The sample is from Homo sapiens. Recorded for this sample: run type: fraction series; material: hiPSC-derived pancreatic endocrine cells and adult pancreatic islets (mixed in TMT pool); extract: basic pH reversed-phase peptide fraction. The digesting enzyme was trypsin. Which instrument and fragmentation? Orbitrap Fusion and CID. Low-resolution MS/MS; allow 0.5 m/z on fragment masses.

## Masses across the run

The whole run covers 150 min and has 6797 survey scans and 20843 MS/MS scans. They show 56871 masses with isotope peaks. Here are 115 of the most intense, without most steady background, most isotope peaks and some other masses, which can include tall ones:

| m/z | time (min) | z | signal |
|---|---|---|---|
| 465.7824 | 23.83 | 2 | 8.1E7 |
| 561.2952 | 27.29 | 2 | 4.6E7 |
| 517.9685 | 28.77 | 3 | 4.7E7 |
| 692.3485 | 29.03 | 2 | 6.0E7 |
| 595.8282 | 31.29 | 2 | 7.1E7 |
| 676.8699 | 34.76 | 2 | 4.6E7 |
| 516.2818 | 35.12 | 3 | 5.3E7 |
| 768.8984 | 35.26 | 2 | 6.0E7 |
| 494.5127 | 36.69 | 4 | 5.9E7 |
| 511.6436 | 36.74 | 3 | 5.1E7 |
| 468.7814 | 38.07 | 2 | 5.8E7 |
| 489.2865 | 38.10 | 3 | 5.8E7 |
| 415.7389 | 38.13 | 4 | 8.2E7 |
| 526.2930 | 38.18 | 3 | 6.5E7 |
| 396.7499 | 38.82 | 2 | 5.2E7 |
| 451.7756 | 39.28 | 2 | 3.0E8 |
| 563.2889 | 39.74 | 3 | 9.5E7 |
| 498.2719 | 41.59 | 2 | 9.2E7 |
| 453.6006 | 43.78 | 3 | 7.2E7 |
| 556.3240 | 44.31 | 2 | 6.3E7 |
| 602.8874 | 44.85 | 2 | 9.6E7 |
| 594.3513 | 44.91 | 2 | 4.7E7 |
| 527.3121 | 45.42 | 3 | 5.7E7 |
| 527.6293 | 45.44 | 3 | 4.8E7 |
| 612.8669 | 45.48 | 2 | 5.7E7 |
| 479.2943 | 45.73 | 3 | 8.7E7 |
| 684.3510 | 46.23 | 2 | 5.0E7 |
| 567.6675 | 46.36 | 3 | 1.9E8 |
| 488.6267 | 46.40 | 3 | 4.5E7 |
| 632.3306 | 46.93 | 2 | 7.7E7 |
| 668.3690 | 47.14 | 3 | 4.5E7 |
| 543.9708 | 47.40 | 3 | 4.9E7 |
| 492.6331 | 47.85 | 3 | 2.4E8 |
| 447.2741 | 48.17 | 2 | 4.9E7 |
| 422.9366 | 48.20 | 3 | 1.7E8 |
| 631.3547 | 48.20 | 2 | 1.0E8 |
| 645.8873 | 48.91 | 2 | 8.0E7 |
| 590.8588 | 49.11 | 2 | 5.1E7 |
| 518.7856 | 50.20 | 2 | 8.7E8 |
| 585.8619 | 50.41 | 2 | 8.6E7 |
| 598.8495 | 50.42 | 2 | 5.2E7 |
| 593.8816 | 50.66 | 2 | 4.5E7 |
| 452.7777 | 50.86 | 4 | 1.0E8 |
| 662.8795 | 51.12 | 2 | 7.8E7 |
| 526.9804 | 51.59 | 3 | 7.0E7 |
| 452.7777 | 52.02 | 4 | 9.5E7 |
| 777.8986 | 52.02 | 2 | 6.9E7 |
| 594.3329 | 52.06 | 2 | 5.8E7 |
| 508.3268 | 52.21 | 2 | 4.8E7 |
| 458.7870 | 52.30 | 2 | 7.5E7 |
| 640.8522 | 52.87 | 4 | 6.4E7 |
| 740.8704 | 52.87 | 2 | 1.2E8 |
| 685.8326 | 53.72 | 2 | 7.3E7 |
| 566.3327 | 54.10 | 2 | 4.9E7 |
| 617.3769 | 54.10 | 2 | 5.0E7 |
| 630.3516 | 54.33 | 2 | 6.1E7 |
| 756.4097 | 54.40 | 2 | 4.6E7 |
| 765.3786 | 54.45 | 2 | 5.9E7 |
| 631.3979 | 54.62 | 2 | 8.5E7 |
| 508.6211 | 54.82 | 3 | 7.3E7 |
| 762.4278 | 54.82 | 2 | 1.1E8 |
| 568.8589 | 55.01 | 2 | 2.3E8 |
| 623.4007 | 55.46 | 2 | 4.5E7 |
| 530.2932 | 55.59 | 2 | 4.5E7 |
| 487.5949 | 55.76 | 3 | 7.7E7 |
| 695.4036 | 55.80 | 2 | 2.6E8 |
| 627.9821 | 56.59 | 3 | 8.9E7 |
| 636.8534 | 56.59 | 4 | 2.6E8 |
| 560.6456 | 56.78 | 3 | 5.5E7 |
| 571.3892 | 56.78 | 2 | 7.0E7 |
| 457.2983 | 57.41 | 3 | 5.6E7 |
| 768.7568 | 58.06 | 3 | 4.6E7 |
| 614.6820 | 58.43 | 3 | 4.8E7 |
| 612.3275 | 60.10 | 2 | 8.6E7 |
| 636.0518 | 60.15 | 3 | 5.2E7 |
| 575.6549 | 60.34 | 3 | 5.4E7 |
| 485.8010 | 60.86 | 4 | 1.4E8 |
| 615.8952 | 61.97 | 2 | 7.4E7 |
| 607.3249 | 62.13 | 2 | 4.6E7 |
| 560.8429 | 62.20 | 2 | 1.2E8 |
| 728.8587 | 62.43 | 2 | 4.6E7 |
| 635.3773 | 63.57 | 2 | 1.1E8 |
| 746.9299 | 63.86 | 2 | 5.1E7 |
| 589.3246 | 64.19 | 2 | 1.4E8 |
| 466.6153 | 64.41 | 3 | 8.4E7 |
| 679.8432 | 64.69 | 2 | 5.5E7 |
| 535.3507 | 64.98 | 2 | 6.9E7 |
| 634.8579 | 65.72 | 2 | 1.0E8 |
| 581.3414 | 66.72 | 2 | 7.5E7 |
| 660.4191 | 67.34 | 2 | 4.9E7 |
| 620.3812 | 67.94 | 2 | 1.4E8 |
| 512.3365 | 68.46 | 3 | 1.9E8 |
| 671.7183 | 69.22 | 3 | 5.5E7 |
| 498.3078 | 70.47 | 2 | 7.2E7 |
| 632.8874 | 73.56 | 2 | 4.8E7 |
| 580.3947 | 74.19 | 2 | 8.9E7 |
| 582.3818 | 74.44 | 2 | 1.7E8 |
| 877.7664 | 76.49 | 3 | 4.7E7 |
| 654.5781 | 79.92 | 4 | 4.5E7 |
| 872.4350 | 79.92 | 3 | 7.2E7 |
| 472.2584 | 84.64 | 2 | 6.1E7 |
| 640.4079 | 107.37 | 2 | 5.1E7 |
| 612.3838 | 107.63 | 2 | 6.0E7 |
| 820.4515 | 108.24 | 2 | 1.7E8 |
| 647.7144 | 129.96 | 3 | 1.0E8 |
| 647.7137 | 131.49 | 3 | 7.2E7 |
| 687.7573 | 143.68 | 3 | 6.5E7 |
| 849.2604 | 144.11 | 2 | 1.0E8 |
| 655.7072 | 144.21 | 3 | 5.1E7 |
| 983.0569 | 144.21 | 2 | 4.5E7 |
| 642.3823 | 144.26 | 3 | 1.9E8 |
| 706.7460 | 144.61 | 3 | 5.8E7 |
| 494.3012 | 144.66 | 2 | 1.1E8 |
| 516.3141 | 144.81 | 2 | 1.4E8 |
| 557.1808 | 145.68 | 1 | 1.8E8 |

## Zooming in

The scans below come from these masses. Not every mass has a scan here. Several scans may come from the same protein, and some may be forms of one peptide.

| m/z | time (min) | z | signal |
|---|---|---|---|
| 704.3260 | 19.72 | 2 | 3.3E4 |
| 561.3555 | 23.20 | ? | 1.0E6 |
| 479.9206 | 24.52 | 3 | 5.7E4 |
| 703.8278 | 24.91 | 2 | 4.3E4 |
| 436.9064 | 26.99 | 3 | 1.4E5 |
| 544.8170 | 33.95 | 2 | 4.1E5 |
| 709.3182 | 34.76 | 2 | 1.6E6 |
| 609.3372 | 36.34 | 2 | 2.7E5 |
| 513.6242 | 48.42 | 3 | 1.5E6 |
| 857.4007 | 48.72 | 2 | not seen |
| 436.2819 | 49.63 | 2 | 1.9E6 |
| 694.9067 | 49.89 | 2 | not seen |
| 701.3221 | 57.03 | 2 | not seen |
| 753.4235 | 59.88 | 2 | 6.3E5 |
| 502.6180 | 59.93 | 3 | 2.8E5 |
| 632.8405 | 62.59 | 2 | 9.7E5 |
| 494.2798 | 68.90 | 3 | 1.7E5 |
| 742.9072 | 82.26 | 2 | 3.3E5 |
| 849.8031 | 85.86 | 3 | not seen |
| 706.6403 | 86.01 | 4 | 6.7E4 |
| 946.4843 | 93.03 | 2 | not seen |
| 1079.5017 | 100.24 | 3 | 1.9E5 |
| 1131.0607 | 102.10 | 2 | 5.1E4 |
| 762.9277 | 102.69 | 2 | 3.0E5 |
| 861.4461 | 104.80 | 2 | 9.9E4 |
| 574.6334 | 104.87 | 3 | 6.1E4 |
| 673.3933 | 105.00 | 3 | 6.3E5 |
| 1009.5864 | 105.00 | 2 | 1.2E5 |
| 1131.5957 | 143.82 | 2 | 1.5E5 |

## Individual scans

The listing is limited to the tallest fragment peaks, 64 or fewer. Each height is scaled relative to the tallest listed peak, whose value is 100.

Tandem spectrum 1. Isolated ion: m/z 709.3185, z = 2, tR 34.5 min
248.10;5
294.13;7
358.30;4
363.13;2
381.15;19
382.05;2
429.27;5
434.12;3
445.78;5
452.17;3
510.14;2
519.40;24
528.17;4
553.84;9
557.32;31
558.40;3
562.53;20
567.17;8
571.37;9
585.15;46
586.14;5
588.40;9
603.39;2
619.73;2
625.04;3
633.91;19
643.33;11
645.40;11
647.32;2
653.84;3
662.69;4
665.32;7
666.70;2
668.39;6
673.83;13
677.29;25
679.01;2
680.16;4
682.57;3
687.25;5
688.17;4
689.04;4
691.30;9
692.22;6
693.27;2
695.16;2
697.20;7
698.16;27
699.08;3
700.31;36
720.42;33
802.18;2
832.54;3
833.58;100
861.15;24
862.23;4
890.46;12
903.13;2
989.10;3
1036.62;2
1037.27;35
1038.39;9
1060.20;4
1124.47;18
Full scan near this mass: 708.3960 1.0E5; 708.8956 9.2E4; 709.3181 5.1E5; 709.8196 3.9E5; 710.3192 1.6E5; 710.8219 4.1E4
Proposed sequence: (tmt)-QAQYLGM(ox)SC(cam)D, 0.99
Protein: Adenosylhomocysteinase (AHCY, P23526)
Explained peaks:
* 294.13 = y2
* 358.30 = b1
* 381.15 = y3
* 382.05 = y3 iso1
* 429.27 = b2
* 528.17 = y4
* 557.32 = b3
* 558.40 = b3 iso1
* 567.17 = y5-H2O
* 585.15 = y5
* 586.14 = y5 iso1
* 680.16 = y6-H2O
* 698.16 = y6
* 699.08 = y6 iso1
* 700.31 = precursor-H2O(2+)
* 720.42 = b4
* 833.58 = b5
* 861.15 = y7
* 862.23 = y7 iso1
* 890.46 = b6
* 1037.27 = b7
* 1038.39 = b7 iso1
* 1124.47 = b8

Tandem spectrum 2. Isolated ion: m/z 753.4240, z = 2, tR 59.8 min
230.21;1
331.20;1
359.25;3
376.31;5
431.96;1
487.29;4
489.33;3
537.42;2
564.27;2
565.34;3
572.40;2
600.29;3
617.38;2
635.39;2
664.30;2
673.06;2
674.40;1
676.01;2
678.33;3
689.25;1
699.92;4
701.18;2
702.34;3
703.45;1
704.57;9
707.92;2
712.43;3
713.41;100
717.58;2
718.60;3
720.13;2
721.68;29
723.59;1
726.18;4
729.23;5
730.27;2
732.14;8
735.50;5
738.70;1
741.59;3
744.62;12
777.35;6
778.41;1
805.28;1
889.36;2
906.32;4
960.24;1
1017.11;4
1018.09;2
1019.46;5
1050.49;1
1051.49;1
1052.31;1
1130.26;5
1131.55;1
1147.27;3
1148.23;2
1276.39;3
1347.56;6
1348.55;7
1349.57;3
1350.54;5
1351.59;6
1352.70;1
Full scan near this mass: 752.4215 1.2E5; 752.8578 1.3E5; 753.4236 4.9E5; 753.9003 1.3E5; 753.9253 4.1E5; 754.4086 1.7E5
Proposed sequence: (tmt)-EQLEC(cam)QLK(tmt), 0.99
Protein: Tax1-binding protein 1 (TAX1BP1, Q86VP1)
Explained peaks:
* 376.31 = y1
* 487.29 = b2
* 489.33 = y2
* 712.43 = b4-NH3
* 729.23 = b4
* 730.27 = b4 iso1
* 744.62 = precursor-H2O(2+)
* 777.35 = y4
* 778.41 = y4 iso1
* 906.32 = y5
* 1019.46 = y6

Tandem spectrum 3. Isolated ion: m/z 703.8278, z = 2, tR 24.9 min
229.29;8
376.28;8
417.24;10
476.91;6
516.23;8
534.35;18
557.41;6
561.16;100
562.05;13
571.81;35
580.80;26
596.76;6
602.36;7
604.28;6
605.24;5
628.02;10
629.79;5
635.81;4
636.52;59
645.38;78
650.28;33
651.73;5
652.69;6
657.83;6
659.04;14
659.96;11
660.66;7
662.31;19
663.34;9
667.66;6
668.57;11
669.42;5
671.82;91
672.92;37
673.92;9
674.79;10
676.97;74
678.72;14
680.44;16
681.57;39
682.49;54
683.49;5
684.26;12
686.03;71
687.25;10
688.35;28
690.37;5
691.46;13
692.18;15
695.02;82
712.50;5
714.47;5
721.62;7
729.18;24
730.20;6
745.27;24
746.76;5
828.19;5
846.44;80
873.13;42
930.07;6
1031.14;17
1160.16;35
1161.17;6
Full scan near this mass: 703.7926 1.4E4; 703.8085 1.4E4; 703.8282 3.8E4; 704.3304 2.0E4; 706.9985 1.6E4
Proposed sequence: (tmt)-DSEPSQGTEEV, 0.99
Protein: Low-density lipoprotein receptor class A domain-containing protein 3 (LDLRAD3, Q86YD5)
Explained peaks:
* 376.28 = y3
* 516.23 = y5-H2O
* 534.35 = y5
* 561.16 = b3
* 562.05 = b3 iso1
* 662.31 = y6
* 663.34 = y6 iso1
* 695.02 = precursor-H2O(2+)
* 745.27 = b5
* 828.19 = y8-H2O
* 846.44 = y8
* 873.13 = b6

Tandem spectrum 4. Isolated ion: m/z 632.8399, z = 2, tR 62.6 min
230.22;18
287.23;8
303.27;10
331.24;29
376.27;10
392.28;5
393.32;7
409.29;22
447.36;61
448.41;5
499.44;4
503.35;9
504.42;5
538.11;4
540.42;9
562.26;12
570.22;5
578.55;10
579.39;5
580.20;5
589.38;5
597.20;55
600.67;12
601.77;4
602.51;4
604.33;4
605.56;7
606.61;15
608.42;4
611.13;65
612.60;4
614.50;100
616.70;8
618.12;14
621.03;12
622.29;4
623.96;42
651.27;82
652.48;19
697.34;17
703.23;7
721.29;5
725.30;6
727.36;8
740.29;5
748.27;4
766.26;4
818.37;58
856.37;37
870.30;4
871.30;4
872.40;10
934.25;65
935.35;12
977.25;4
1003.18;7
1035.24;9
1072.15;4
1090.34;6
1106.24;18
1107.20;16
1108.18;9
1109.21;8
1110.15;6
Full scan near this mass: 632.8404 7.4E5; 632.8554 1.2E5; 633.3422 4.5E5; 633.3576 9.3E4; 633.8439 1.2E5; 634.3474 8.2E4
Proposed sequence: (tmt)-TPADLEFSR, 0.99
Protein: Zinc finger and SCAN domain-containing protein 18 (ZSCAN18, Q8TBC5)
Explained peaks:
* 303.27 = a1
* 331.24 = b1
* 392.28 = y3-NH3
* 409.29 = y3
* 499.44 = b3
* 538.11 = y4
* 614.50 = b4
* 623.96 = precursor-H2O(2+)
* 651.27 = y5
* 727.36 = b5
* 748.27 = y6-H2O
* 766.26 = y6
* 856.37 = b6
* 934.25 = y8
* 935.35 = y8 iso1
* 1090.34 = b8

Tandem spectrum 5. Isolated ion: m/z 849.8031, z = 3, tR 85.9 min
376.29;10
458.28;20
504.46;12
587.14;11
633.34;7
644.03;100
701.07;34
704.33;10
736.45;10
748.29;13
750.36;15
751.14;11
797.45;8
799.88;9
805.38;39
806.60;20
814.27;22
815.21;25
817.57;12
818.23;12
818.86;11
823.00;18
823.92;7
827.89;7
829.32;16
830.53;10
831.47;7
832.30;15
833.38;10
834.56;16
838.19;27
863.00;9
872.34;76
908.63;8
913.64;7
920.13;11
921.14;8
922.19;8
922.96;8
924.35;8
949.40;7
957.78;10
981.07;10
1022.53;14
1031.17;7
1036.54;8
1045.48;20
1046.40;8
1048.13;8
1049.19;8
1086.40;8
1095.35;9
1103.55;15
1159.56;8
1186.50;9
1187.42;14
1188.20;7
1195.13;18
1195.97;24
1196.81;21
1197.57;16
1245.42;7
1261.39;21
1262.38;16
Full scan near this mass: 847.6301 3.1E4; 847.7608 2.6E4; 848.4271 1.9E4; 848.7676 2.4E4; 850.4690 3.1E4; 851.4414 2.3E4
Proposed sequence: (tmt)-IDEIK(tmt)NDNVQDTAEQK(tmt), 0.99
Protein: Tumor necrosis factor receptor superfamily member 6 (FAS, P25445)
Explained peaks:
* 376.29 = y1
* 458.28 = b2
* 504.46 = y2
* 587.14 = b3
* 633.34 = y3
* 644.03 = b7(2+)
* 701.07 = b8(2+)
* 704.33 = y4
* 750.36 = b9(2+)
* 805.38 = y5
* 814.27 = b10(2+)
* 863.00 = b11-H2O(2+)
* 872.34 = b11(2+)
* 913.64 = b12-H2O(2+)
* 922.96 = b12(2+)
* 924.35 = y12(2+)
* 981.07 = y13(2+)
* 1022.53 = b14(2+)
* 1036.54 = y14-H2O(2+)
* 1045.48 = y14(2+)
* 1086.40 = b15(2+)
* 1103.55 = y15(2+)

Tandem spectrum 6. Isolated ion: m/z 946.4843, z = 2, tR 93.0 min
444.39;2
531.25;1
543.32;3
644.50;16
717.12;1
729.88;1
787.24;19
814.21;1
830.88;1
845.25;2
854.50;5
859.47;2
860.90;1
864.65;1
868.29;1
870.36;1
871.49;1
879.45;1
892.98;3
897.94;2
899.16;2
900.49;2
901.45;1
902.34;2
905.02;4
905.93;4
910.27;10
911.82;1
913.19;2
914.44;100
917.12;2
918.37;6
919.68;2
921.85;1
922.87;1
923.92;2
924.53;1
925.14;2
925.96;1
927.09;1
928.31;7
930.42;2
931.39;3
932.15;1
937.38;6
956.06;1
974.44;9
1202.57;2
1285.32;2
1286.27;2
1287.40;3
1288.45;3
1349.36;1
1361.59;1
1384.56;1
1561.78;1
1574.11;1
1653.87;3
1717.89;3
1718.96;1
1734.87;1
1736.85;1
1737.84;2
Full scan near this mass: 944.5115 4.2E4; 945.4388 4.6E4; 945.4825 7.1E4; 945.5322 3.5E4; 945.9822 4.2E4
Proposed sequence: (tmt)-TLVM(ox)LDEQGEQLDR, 0.90
Protein: a variant or close relative of Synaptosomal-associated protein 25 (SNAP25, P60880)
Explained peaks:
* 543.32 = b3
* 845.25 = y7
* 900.49 = b6-H2O
* 901.45 = b6-H2O iso1
* 918.37 = b6
* 937.38 = precursor-H2O(2+)
* 974.44 = y8
* 1717.89 = b13
* 1718.96 = b13 iso1

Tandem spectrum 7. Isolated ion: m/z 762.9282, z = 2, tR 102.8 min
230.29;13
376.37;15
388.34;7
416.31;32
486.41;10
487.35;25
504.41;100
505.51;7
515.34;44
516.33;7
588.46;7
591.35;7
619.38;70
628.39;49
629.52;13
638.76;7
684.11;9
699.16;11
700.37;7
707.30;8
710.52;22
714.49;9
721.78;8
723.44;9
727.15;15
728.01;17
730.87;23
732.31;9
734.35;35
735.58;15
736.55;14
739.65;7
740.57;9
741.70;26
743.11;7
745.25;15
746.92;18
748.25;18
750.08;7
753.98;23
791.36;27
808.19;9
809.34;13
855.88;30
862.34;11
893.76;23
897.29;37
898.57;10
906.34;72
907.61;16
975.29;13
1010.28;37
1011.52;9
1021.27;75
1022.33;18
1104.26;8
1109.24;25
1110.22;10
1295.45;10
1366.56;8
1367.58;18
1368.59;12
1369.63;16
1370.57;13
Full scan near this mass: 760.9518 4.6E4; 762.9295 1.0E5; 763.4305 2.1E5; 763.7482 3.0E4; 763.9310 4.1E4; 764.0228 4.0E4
Proposed sequence: (tmt)-WVIYN(deam)DQK(tmt), 0.99
Protein: Ubiquitin carboxyl-terminal hydrolase 5 (USP5, P45974)
Explained peaks:
* 376.37 = y1
* 388.34 = a1
* 416.31 = b1
* 487.35 = a2
* 504.41 = y2
* 505.51 = y2 iso1
* 515.34 = b2
* 516.33 = b2 iso1
* 619.38 = y3
* 628.39 = b3
* 629.52 = b3 iso1
* 734.35 = y4
* 753.98 = precursor-H2O(2+)
* 791.36 = b4
* 897.29 = y5
* 906.34 = b5
* 1010.28 = y6
* 1021.27 = b6
* 1022.33 = b6 iso1

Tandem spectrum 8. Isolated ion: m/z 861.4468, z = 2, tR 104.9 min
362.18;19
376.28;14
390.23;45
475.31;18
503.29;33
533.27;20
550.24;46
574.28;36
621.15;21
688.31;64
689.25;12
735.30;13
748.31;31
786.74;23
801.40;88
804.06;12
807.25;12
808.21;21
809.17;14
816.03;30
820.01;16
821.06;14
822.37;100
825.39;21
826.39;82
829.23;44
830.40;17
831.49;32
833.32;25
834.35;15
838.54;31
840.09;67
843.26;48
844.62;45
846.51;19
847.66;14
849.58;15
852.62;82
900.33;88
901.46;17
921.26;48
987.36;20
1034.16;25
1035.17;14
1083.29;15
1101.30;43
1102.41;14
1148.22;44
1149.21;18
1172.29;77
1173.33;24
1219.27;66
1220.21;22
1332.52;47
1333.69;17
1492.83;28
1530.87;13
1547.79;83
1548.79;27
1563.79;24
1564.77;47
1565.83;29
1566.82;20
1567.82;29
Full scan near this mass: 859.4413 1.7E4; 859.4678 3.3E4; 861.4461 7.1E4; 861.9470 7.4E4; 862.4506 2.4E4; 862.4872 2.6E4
Proposed sequence: (tmt)-C(cam)LANLVSNAPYDR, 0.99
Protein: HEAT repeat-containing protein 6 (HEATR6, Q6AI08)
Explained peaks:
* 362.18 = a1
* 390.23 = b1
* 475.31 = a2
* 503.29 = b2
* 533.27 = y4-NH3
* 550.24 = y4
* 574.28 = b3
* 621.15 = y5
* 688.31 = b4
* 689.25 = b4 iso1
* 735.30 = y6
* 801.40 = b5
* 822.37 = y7
* 852.62 = precursor-H2O(2+)
* 900.33 = b6
* 901.46 = b6 iso1
* 921.26 = y8
* 987.36 = b7
* 1101.30 = b8
* 1102.41 = b8 iso1
* 1148.22 = y10
* 1149.21 = y10 iso1
* 1219.27 = y11
* 1220.21 = y11 iso1
* 1332.52 = y12
* 1333.69 = y12 iso1
* 1547.79 = b12
* 1548.79 = b12 iso1

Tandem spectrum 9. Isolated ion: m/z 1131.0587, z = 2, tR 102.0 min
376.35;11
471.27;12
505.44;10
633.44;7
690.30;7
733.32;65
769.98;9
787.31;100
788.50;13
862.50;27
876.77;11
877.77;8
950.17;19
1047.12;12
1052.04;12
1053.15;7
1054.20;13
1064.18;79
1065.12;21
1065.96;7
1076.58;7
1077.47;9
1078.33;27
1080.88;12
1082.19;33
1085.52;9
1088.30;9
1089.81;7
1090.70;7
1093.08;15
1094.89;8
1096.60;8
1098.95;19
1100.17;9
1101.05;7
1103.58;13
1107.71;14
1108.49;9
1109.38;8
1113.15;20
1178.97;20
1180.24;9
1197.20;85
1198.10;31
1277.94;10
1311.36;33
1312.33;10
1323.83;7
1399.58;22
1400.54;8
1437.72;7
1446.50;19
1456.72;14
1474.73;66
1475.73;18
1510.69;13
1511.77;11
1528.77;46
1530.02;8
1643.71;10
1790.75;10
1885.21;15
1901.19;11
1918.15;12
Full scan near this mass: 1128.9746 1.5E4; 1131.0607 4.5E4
Proposed sequence: (tmt)-IQFDEGYDNYPGQEK(tmt), 0.99
Protein: Small ribosomal subunit protein mS31 (MRPS31, Q92665)
Explained peaks:
* 376.35 = y1
* 471.27 = b2
* 633.44 = y3
* 690.30 = y4
* 733.32 = b4
* 787.31 = y5
* 788.50 = y5 iso1
* 862.50 = b5
* 950.17 = y6
* 1064.18 = y7
* 1065.12 = y7 iso1
* 1082.19 = b7
* 1197.20 = b8
* 1198.10 = b8 iso1
* 1311.36 = b9
* 1312.33 = b9 iso1
* 1399.58 = y10
* 1400.54 = y10 iso1
* 1446.50 = a10
* 1456.72 = b10-H2O
* 1474.73 = b10
* 1475.73 = b10 iso1
* 1510.69 = y11-H2O
* 1511.77 = y11-H2O iso1
* 1528.77 = y11
* 1643.71 = y12
* 1790.75 = y13

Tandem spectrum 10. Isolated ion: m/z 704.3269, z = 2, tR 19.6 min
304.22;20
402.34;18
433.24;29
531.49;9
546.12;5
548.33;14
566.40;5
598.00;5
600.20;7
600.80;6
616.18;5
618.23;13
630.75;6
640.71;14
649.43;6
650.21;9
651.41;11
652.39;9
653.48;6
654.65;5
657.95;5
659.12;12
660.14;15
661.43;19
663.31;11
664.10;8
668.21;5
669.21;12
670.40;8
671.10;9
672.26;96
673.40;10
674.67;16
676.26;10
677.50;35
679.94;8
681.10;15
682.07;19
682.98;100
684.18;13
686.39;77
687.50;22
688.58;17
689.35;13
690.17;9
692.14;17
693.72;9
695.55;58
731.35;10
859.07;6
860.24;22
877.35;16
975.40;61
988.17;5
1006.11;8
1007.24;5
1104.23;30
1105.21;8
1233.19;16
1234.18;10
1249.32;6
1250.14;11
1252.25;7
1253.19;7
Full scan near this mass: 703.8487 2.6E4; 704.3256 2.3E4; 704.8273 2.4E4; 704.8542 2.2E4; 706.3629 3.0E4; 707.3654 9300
Proposed sequence: (tmt)-GDESLEDEER, 0.99
Protein: Histone-lysine N-methyltransferase SETMAR (SETMAR, Q53H47)
Explained peaks:
* 304.22 = y2
* 402.34 = b2
* 433.24 = y3
* 531.49 = b3
* 548.33 = y4
* 600.20 = b4-H2O
* 618.23 = b4
* 660.14 = y5-NH3
* 677.50 = y5
* 695.55 = precursor-H2O(2+)
* 731.35 = b5
* 860.24 = b6 or y7-NH3
* 877.35 = y7
* 975.40 = b7

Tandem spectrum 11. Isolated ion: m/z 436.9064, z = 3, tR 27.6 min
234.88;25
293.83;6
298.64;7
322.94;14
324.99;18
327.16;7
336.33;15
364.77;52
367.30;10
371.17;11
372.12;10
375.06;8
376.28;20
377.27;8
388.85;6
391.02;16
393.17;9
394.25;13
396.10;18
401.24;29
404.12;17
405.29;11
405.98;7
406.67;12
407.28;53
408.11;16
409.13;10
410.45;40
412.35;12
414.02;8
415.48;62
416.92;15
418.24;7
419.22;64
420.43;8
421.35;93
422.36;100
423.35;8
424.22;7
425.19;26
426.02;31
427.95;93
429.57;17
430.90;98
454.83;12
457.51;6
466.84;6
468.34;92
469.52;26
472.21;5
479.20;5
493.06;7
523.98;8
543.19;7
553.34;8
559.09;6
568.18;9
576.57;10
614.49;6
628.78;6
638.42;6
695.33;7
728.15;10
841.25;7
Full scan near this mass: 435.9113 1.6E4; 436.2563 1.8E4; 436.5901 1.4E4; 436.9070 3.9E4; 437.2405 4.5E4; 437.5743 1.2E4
Proposed sequence: (tmt)-HSC(cam)GGLPPVR, 0.99
Protein: Gamma-tubulin complex component 4 (TUBGCP4, Q9UGJ1)
Explained peaks:
* 234.88 = y4(2+)
* 336.33 = b4(2+)
* 364.77 = b5(2+)
* 367.30 = b1
* 371.17 = y3
* 412.35 = b6-H2O(2+)
* 421.35 = b6(2+)
* 427.95 = y8(2+)
* 430.90 = precursor-H2O(3+)
* 468.34 = y4
* 469.52 = y4 iso1
* 568.18 = b9(2+)
* 614.49 = b3
* 638.42 = y6
* 695.33 = y7
* 728.15 = b5
* 841.25 = b6

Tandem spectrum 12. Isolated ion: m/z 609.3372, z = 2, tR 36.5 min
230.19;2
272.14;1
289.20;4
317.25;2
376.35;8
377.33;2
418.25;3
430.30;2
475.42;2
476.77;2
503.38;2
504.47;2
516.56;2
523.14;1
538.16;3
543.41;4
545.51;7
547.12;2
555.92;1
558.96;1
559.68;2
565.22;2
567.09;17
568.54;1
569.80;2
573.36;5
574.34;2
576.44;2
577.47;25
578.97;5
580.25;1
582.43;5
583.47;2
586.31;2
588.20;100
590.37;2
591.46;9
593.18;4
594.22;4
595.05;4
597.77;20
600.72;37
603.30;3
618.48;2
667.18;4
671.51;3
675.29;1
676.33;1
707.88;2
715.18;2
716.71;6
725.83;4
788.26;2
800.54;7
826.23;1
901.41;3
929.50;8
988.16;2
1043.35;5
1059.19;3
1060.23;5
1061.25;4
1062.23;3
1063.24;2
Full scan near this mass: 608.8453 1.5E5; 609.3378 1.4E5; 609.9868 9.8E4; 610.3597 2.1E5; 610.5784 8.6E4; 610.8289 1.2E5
Proposed sequence: (tmt)-SILQEENR, 0.99
Protein: Integrin alpha-4 (ITGA4, P13612)
Explained peaks:
* 317.25 = b1
* 418.25 = y3
* 430.30 = b2
* 543.41 = b3
* 600.72 = precursor-H2O(2+)
* 671.51 = b4
* 800.54 = b5
* 901.41 = y7
* 929.50 = b6

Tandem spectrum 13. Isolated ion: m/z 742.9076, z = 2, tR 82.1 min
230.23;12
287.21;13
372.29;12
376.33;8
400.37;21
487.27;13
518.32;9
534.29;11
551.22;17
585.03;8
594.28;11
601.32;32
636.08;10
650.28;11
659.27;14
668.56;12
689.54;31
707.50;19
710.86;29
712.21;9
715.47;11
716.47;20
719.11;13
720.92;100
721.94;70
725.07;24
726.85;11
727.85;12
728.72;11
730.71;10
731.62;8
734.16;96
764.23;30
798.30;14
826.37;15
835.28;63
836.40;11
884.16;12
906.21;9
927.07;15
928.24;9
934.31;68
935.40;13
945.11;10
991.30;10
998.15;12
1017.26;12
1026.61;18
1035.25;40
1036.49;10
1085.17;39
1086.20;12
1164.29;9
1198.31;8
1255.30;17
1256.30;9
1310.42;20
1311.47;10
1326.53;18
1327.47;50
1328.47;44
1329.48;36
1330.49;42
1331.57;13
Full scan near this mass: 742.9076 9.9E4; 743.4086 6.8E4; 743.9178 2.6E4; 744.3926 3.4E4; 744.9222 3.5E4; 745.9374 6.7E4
Proposed sequence: (tmt)-GLSNYAVTFQR, 0.99
Protein: Roundabout homolog 2 (ROBO2, Q9HCK4)
Explained peaks:
* 287.21 = b1
* 372.29 = a2
* 487.27 = b3
* 551.22 = y4
* 601.32 = b4
* 650.28 = y5
* 720.92 = y6
* 734.16 = precursor-H2O(2+)
* 764.23 = b5
* 835.28 = b6
* 836.40 = b6 iso1
* 884.16 = y7
* 934.31 = b7
* 935.40 = b7 iso1
* 998.15 = y8
* 1017.26 = b8-H2O
* 1035.25 = b8
* 1085.17 = y9
* 1086.20 = y9 iso1
* 1198.31 = y10
* 1310.42 = b10
* 1311.47 = b10 iso1

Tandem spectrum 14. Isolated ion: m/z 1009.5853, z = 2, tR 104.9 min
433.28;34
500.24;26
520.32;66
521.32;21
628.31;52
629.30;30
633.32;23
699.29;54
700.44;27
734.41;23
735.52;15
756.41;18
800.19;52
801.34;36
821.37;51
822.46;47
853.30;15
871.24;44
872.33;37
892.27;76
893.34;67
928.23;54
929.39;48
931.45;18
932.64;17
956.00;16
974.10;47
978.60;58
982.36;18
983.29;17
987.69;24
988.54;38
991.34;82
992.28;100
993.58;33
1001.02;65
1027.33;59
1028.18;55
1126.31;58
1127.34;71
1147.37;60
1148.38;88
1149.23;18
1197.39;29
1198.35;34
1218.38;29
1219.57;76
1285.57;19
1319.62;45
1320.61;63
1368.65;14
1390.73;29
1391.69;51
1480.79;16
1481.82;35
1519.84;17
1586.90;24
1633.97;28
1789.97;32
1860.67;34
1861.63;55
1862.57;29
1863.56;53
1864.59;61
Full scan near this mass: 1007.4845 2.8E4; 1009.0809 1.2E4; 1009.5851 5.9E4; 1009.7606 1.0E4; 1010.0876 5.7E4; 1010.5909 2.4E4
Proposed sequence: (tmt)-GVNQATAGVVASTISGK(tmt), 0.99
Protein: Huntingtin-interacting protein 1 (HIP1, O00291)
Explained peaks:
* 433.28 = y2
* 500.24 = b3
* 520.32 = y3
* 521.32 = y3 iso1
* 628.31 = b4
* 633.32 = y4
* 699.29 = b5
* 700.44 = b5 iso1
* 734.41 = y5
* 800.19 = b6
* 821.37 = y6
* 853.30 = b7-H2O
* 871.24 = b7
* 892.27 = y7
* 928.23 = b8
* 991.34 = y8
* 1027.33 = b9
* 1126.31 = b10
* 1147.37 = y10
* 1197.39 = b11
* 1218.38 = y11
* 1319.62 = y12
* 1368.65 = b13-NH3
* 1390.73 = y13
* 1480.79 = b14-H2O

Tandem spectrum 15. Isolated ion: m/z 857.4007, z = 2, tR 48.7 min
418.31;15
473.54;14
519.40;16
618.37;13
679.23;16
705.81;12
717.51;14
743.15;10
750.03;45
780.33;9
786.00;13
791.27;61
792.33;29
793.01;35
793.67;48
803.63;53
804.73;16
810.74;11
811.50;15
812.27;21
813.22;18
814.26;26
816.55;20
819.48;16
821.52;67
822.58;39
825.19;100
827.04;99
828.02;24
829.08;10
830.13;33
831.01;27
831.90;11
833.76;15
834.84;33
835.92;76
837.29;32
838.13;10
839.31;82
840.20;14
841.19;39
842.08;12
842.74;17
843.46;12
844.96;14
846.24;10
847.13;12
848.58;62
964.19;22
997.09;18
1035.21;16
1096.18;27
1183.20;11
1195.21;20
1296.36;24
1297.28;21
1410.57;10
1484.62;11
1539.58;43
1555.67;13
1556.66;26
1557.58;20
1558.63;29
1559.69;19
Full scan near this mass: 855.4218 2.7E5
Proposed sequence: (tmt)-GMTC(cam)ASC(cam)VSNIER, 0.99
Protein: Copper-transporting ATPase 2 (ATP7B, P35670)
Explained peaks:
* 418.31 = b2
* 618.37 = y5
* 679.23 = b4
* 750.03 = b5
* 837.29 = b6
* 838.13 = b6 iso1
* 848.58 = precursor-H2O(2+)
* 964.19 = y8
* 997.09 = b7
* 1035.21 = y9
* 1096.18 = b8
* 1183.20 = b9
* 1195.21 = y10
* 1296.36 = y11
* 1410.57 = b11
* 1539.58 = b12

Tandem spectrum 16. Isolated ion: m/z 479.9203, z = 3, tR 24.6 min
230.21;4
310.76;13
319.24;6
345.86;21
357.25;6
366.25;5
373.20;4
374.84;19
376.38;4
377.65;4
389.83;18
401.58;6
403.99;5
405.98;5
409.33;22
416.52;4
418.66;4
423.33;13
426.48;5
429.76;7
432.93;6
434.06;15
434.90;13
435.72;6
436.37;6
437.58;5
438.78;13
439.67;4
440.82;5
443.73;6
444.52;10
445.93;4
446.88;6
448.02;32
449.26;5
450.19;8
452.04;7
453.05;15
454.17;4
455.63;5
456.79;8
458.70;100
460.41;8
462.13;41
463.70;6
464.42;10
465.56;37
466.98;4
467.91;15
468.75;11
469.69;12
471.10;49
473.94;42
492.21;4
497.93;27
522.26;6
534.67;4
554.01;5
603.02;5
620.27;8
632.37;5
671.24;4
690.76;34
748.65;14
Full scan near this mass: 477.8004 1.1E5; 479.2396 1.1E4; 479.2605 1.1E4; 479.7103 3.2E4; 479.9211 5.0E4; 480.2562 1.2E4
Proposed sequence: (tmt)-M(ox)DQQPALPHR, 0.99
Protein: Roundabout homolog 2 (ROBO2, Q9HCK4)
Explained peaks:
* 345.86 = y6(2+)
* 409.33 = y3
* 423.33 = b5(2+)
* 458.70 = b6(2+)
* 464.42 = a2
* 473.94 = y8(2+)
* 690.76 = y6
* 748.65 = b4

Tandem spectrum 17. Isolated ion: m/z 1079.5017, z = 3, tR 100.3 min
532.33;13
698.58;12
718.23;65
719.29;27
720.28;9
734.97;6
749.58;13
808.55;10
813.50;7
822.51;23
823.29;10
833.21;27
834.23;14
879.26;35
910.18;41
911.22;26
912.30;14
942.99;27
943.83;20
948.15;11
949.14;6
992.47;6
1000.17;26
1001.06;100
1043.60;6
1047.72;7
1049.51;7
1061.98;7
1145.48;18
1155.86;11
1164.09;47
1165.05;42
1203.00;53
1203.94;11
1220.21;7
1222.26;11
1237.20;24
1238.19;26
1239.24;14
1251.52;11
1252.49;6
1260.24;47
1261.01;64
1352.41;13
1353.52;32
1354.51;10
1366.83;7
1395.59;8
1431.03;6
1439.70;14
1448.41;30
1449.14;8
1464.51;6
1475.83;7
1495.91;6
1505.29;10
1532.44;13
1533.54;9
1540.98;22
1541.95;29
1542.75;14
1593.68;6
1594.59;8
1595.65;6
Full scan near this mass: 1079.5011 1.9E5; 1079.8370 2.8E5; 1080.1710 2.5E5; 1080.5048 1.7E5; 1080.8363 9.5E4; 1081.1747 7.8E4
Proposed sequence: (tmt)-IYC(cam)EDK(tmt)QTFLQDC(cam)EDDGETAAGGR, 0.90
Protein: Protein IMPACT (IMPACT, Q9P2X3)
Explained peaks:
* 532.33 = y6
* 698.58 = b7(2+)
* 718.23 = y8
* 719.29 = y8 iso1
* 822.51 = b9(2+)
* 833.21 = y9
* 834.23 = y9 iso1
* 879.26 = b10(2+)
* 910.18 = b5
* 911.22 = b5 iso1
* 942.99 = b11(2+)
* 948.15 = y10
* 949.14 = y10 iso1
* 1000.17 = b12(2+)
* 1145.48 = b14(2+)
* 1164.09 = y19(2+)
* 1203.00 = b15(2+)
* 1220.21 = y12-NH3
* 1237.20 = y12
* 1260.24 = b16(2+)
* 1352.41 = y13
* 1353.52 = b18(2+)
* 1395.59 = b7
* 1593.68 = y15

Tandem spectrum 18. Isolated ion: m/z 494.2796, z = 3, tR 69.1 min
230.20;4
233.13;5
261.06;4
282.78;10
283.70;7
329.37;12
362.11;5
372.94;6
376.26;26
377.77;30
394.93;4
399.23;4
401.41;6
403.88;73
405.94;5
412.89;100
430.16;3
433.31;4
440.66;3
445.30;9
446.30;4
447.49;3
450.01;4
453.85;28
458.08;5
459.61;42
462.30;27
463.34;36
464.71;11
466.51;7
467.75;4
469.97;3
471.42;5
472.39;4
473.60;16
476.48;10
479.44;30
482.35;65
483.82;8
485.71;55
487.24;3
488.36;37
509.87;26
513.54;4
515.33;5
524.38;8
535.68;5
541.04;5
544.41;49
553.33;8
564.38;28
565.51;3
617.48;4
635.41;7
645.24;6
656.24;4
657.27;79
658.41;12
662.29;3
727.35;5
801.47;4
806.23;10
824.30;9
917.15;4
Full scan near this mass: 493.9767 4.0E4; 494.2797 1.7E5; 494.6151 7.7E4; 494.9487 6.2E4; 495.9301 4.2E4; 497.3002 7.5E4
Proposed sequence: (tmt)-GPC(cam)LPYTSK(tmt), 0.99
Protein: Dymeclin (DYM, Q7RTS9)
Explained peaks:
* 282.78 = y3(2+)
* 329.37 = b4(2+)
* 376.26 = y1
* 377.77 = b5(2+)
* 412.89 = y5(2+)
* 445.30 = y2-H2O
* 459.61 = b6(2+)
* 463.34 = y2
* 488.36 = precursor-H2O(3+)
* 509.87 = b7(2+)
* 544.41 = b3 or b8-H2O(2+)
* 564.38 = y3
* 565.51 = y3 iso1
* 657.27 = b4
* 658.41 = b4 iso1
* 727.35 = y4
* 824.30 = y5

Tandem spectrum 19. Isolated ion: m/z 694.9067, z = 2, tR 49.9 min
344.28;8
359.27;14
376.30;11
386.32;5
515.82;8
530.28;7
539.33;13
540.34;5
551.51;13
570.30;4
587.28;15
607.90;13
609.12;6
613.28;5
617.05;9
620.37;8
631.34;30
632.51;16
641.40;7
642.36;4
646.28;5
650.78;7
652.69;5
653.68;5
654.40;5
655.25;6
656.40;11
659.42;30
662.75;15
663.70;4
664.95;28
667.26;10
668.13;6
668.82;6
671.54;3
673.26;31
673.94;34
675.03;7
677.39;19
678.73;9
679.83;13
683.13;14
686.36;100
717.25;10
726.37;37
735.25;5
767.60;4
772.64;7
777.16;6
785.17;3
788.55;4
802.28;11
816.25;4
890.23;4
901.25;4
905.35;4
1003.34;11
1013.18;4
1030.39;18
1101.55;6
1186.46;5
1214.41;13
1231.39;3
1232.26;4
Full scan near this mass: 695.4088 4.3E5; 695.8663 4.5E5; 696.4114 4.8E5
Proposed sequence: (tmt)-RLSSEVEALR, 0.99
Protein: Desmoplakin (DSP, P15924)
Explained peaks:
* 515.82 = b7(2+)
* 587.28 = y5
* 607.90 = b9(2+)
* 655.25 = b4-H2O
* 673.26 = b4
* 802.28 = b5
* 890.23 = y8
* 901.25 = b6
* 1003.34 = y9
* 1030.39 = b7
* 1101.55 = b8
* 1214.41 = b9

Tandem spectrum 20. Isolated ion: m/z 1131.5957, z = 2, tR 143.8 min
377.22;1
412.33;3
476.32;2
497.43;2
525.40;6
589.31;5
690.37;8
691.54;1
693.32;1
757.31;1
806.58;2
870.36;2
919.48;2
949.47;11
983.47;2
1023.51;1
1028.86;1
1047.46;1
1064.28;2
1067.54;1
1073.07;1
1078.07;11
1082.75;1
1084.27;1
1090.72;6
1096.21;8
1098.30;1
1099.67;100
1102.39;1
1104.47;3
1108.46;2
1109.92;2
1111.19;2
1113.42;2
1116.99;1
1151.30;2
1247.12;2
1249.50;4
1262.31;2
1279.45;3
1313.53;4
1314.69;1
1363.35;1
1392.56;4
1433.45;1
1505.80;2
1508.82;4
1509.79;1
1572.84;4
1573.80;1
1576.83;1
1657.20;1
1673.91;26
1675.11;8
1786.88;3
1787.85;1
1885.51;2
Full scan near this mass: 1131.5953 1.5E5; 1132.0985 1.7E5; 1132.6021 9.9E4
Proposed sequence: (tmt)-M(ox)VIPALIQSDSGDSIEVSR, 0.99
Protein: HEAT repeat-containing protein 1 (HEATR1, Q9H583)
Explained peaks:
* 476.32 = b2
* 589.31 = b3
* 690.37 = y6
* 691.54 = y6 iso1
* 949.47 = y9
* 1279.45 = y12
* 1313.53 = b10
* 1314.69 = b10 iso1
* 1392.56 = y13
* 1505.80 = y14
* 1572.84 = b13
* 1573.80 = b13 iso1
* 1673.91 = y16
* 1786.88 = y17
* 1787.85 = y17 iso1

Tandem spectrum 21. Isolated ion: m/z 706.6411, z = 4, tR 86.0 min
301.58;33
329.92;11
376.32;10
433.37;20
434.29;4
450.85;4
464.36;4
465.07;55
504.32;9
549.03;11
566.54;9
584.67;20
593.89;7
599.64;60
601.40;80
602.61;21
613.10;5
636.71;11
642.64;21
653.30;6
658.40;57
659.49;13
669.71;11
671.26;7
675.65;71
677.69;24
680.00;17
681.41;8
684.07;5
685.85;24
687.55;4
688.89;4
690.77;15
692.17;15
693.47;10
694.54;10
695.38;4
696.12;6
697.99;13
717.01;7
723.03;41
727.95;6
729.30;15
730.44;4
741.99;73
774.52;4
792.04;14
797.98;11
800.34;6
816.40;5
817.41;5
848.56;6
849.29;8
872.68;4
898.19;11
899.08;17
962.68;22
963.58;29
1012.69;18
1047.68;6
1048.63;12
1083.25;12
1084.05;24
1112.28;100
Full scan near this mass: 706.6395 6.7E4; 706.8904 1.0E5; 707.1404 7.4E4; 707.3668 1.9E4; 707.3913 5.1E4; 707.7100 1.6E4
Proposed sequence: (tmt)-RVENSIPAAGETQNVEVAAGPAGK(tmt), 0.99
Protein: Spliceosome associated factor 3, U4/U6 recycling protein (SART3, Q15020)
Explained peaks:
* 301.58 = y4(2+)
* 329.92 = y5(2+)
* 376.32 = y1
* 433.37 = y2
* 434.29 = y2 iso1
* 465.07 = b6(2+)
* 504.32 = y3
* 549.03 = b8(2+)
* 584.67 = b9(2+)
* 601.40 = y4
* 658.40 = y5
* 659.49 = y5 iso1
* 677.69 = b11(2+)
* 685.85 = y12(2+)
* 727.95 = b12(2+)
* 729.30 = y6
* 730.44 = y6 iso1
* 849.29 = b14(2+)
* 1012.69 = b17(2+)
* 1084.05 = b19(2+)
* 1112.28 = b20(2+)

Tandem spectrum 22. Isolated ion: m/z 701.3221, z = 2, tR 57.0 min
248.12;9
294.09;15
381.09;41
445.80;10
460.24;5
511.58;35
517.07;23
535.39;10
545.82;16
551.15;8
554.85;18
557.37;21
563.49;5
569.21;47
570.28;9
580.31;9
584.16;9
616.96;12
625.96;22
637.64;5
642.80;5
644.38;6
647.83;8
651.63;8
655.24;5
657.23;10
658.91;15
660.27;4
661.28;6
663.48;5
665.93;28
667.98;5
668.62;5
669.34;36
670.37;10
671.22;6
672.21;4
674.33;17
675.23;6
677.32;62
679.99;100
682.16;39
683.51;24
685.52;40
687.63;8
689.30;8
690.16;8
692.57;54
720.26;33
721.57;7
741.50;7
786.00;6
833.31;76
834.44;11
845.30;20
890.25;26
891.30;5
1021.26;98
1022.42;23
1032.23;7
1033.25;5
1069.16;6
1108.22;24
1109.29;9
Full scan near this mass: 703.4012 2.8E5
Against scan 1, the neutral mass is about 15.99 Da lighter. Recurring here: scan 1's b3, b4, b5, b6, y2 and y3. Shifted by that mass: scan 1's b7 to 1021.26, y5 to 569.21, y6 to 682.16, y7 to 845.30.
Proposed sequence: (tmt)-QAQYLGMSC(cam)D, 0.99
Protein: Adenosylhomocysteinase (AHCY, P23526)
Explained peaks:
* 294.09 = y2
* 381.09 = y3
* 551.15 = y5-H2O
* 557.37 = b3
* 569.21 = y5
* 570.28 = y5 iso1
* 682.16 = y6
* 692.57 = precursor-H2O(2+)
* 720.26 = b4
* 833.31 = b5
* 834.44 = b5 iso1
* 845.30 = y7
* 890.25 = b6
* 891.30 = b6 iso1
* 1021.26 = b7
* 1022.42 = b7 iso1

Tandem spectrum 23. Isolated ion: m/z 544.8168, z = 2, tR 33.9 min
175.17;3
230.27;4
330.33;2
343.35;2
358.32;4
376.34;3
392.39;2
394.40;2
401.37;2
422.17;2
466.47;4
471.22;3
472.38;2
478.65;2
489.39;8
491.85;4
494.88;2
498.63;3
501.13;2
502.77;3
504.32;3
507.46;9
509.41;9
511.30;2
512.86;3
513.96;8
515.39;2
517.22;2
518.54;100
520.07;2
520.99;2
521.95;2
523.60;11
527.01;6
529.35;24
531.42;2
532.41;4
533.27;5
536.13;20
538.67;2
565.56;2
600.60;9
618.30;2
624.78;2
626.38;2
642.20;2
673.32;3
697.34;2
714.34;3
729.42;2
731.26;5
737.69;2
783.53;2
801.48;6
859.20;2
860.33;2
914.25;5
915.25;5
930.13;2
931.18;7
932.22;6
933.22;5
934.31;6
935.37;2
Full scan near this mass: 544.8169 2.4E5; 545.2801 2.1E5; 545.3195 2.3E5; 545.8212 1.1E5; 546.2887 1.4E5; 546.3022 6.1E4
Proposed sequence: (tmt)-QLENSLR, 0.99
Protein: Ribosomal biogenesis protein LAS1L (LAS1L, Q9Y4W2)
Explained peaks:
* 175.17 = y1
* 489.39 = y4
* 536.13 = precursor-H2O(2+)
* 600.60 = b3
* 697.34 = b4-NH3
* 783.53 = b5-H2O
* 801.48 = b5

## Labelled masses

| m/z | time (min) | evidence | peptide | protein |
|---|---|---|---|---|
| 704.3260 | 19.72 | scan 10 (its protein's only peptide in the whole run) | (tmt)-GDESLEDEER | SETMAR (rests on one peptide) |
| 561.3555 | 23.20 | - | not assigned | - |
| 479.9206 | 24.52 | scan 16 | (tmt)-M(ox)DQQPALPHR | ROBO2 |
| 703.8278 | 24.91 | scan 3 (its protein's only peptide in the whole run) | (tmt)-DSEPSQGTEEV | LDLRAD3 (rests on one peptide) |
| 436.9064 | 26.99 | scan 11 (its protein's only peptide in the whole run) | (tmt)-HSC(cam)GGLPPVR | TUBGCP4 (rests on one peptide) |
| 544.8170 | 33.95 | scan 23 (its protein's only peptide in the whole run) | (tmt)-QLENSLR | LAS1L (rests on one peptide) |
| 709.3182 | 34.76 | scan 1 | (tmt)-QAQYLGM(ox)SC(cam)D | AHCY |
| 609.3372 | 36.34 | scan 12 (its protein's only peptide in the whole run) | (tmt)-SILQEENR | ITGA4 (rests on one peptide) |
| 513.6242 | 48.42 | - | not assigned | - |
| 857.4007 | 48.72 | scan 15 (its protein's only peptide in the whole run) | (tmt)-GMTC(cam)ASC(cam)VSNIER | ATP7B (rests on one peptide) |
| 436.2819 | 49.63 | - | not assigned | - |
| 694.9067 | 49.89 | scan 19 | (tmt)-RLSSEVEALR | DSP |
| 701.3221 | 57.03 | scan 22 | (tmt)-QAQYLGMSC(cam)D | AHCY |
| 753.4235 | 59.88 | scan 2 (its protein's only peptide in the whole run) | (tmt)-EQLEC(cam)QLK(tmt) | TAX1BP1 (rests on one peptide) |
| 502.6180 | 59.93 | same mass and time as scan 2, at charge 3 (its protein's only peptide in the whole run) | (tmt)-EQLEC(cam)QLK(tmt) | TAX1BP1 (rests on one peptide) |
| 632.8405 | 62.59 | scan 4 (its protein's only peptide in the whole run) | (tmt)-TPADLEFSR | ZSCAN18 (rests on one peptide) |
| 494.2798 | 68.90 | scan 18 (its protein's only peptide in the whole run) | (tmt)-GPC(cam)LPYTSK(tmt) | DYM (rests on one peptide) |
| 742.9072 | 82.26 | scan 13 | (tmt)-GLSNYAVTFQR | ROBO2 |
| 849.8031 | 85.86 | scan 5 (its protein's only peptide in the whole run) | (tmt)-IDEIK(tmt)NDNVQDTAEQK(tmt) | FAS (rests on one peptide) |
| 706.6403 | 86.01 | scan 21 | (tmt)-RVENSIPAAGETQNVEVAAGPAGK(tmt) | SART3 |
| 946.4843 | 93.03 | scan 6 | (tmt)-TLVM(ox)LDEQGEQLDR | a variant or close relative of SNAP25 |
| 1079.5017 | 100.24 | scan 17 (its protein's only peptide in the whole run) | (tmt)-IYC(cam)EDK(tmt)QTFLQDC(cam)EDDGETAAGGR | IMPACT (rests on one peptide) |
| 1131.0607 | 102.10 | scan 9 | (tmt)-IQFDEGYDNYPGQEK(tmt) | MRPS31 |
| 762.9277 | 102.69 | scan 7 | (tmt)-WVIYN(deam)DQK(tmt) | USP5 |
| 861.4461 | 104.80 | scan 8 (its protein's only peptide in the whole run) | (tmt)-C(cam)LANLVSNAPYDR | HEATR6 (rests on one peptide) |
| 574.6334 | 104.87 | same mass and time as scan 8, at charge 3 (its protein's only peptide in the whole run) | (tmt)-C(cam)LANLVSNAPYDR | HEATR6 (rests on one peptide) |
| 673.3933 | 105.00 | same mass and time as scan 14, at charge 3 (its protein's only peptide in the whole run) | (tmt)-GVNQATAGVVASTISGK(tmt) | HIP1 (rests on one peptide) |
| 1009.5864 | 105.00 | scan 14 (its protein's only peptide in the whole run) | (tmt)-GVNQATAGVVASTISGK(tmt) | HIP1 (rests on one peptide) |
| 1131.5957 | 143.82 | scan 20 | (tmt)-M(ox)VIPALIQSDSGDSIEVSR | HEATR1 |

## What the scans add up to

- Scans 13 and 16: 2 peptides of Roundabout homolog 2 (ROBO2, Q9HCK4). These scans cover residues 889-899 and 1296-1305 of its 1378 residues.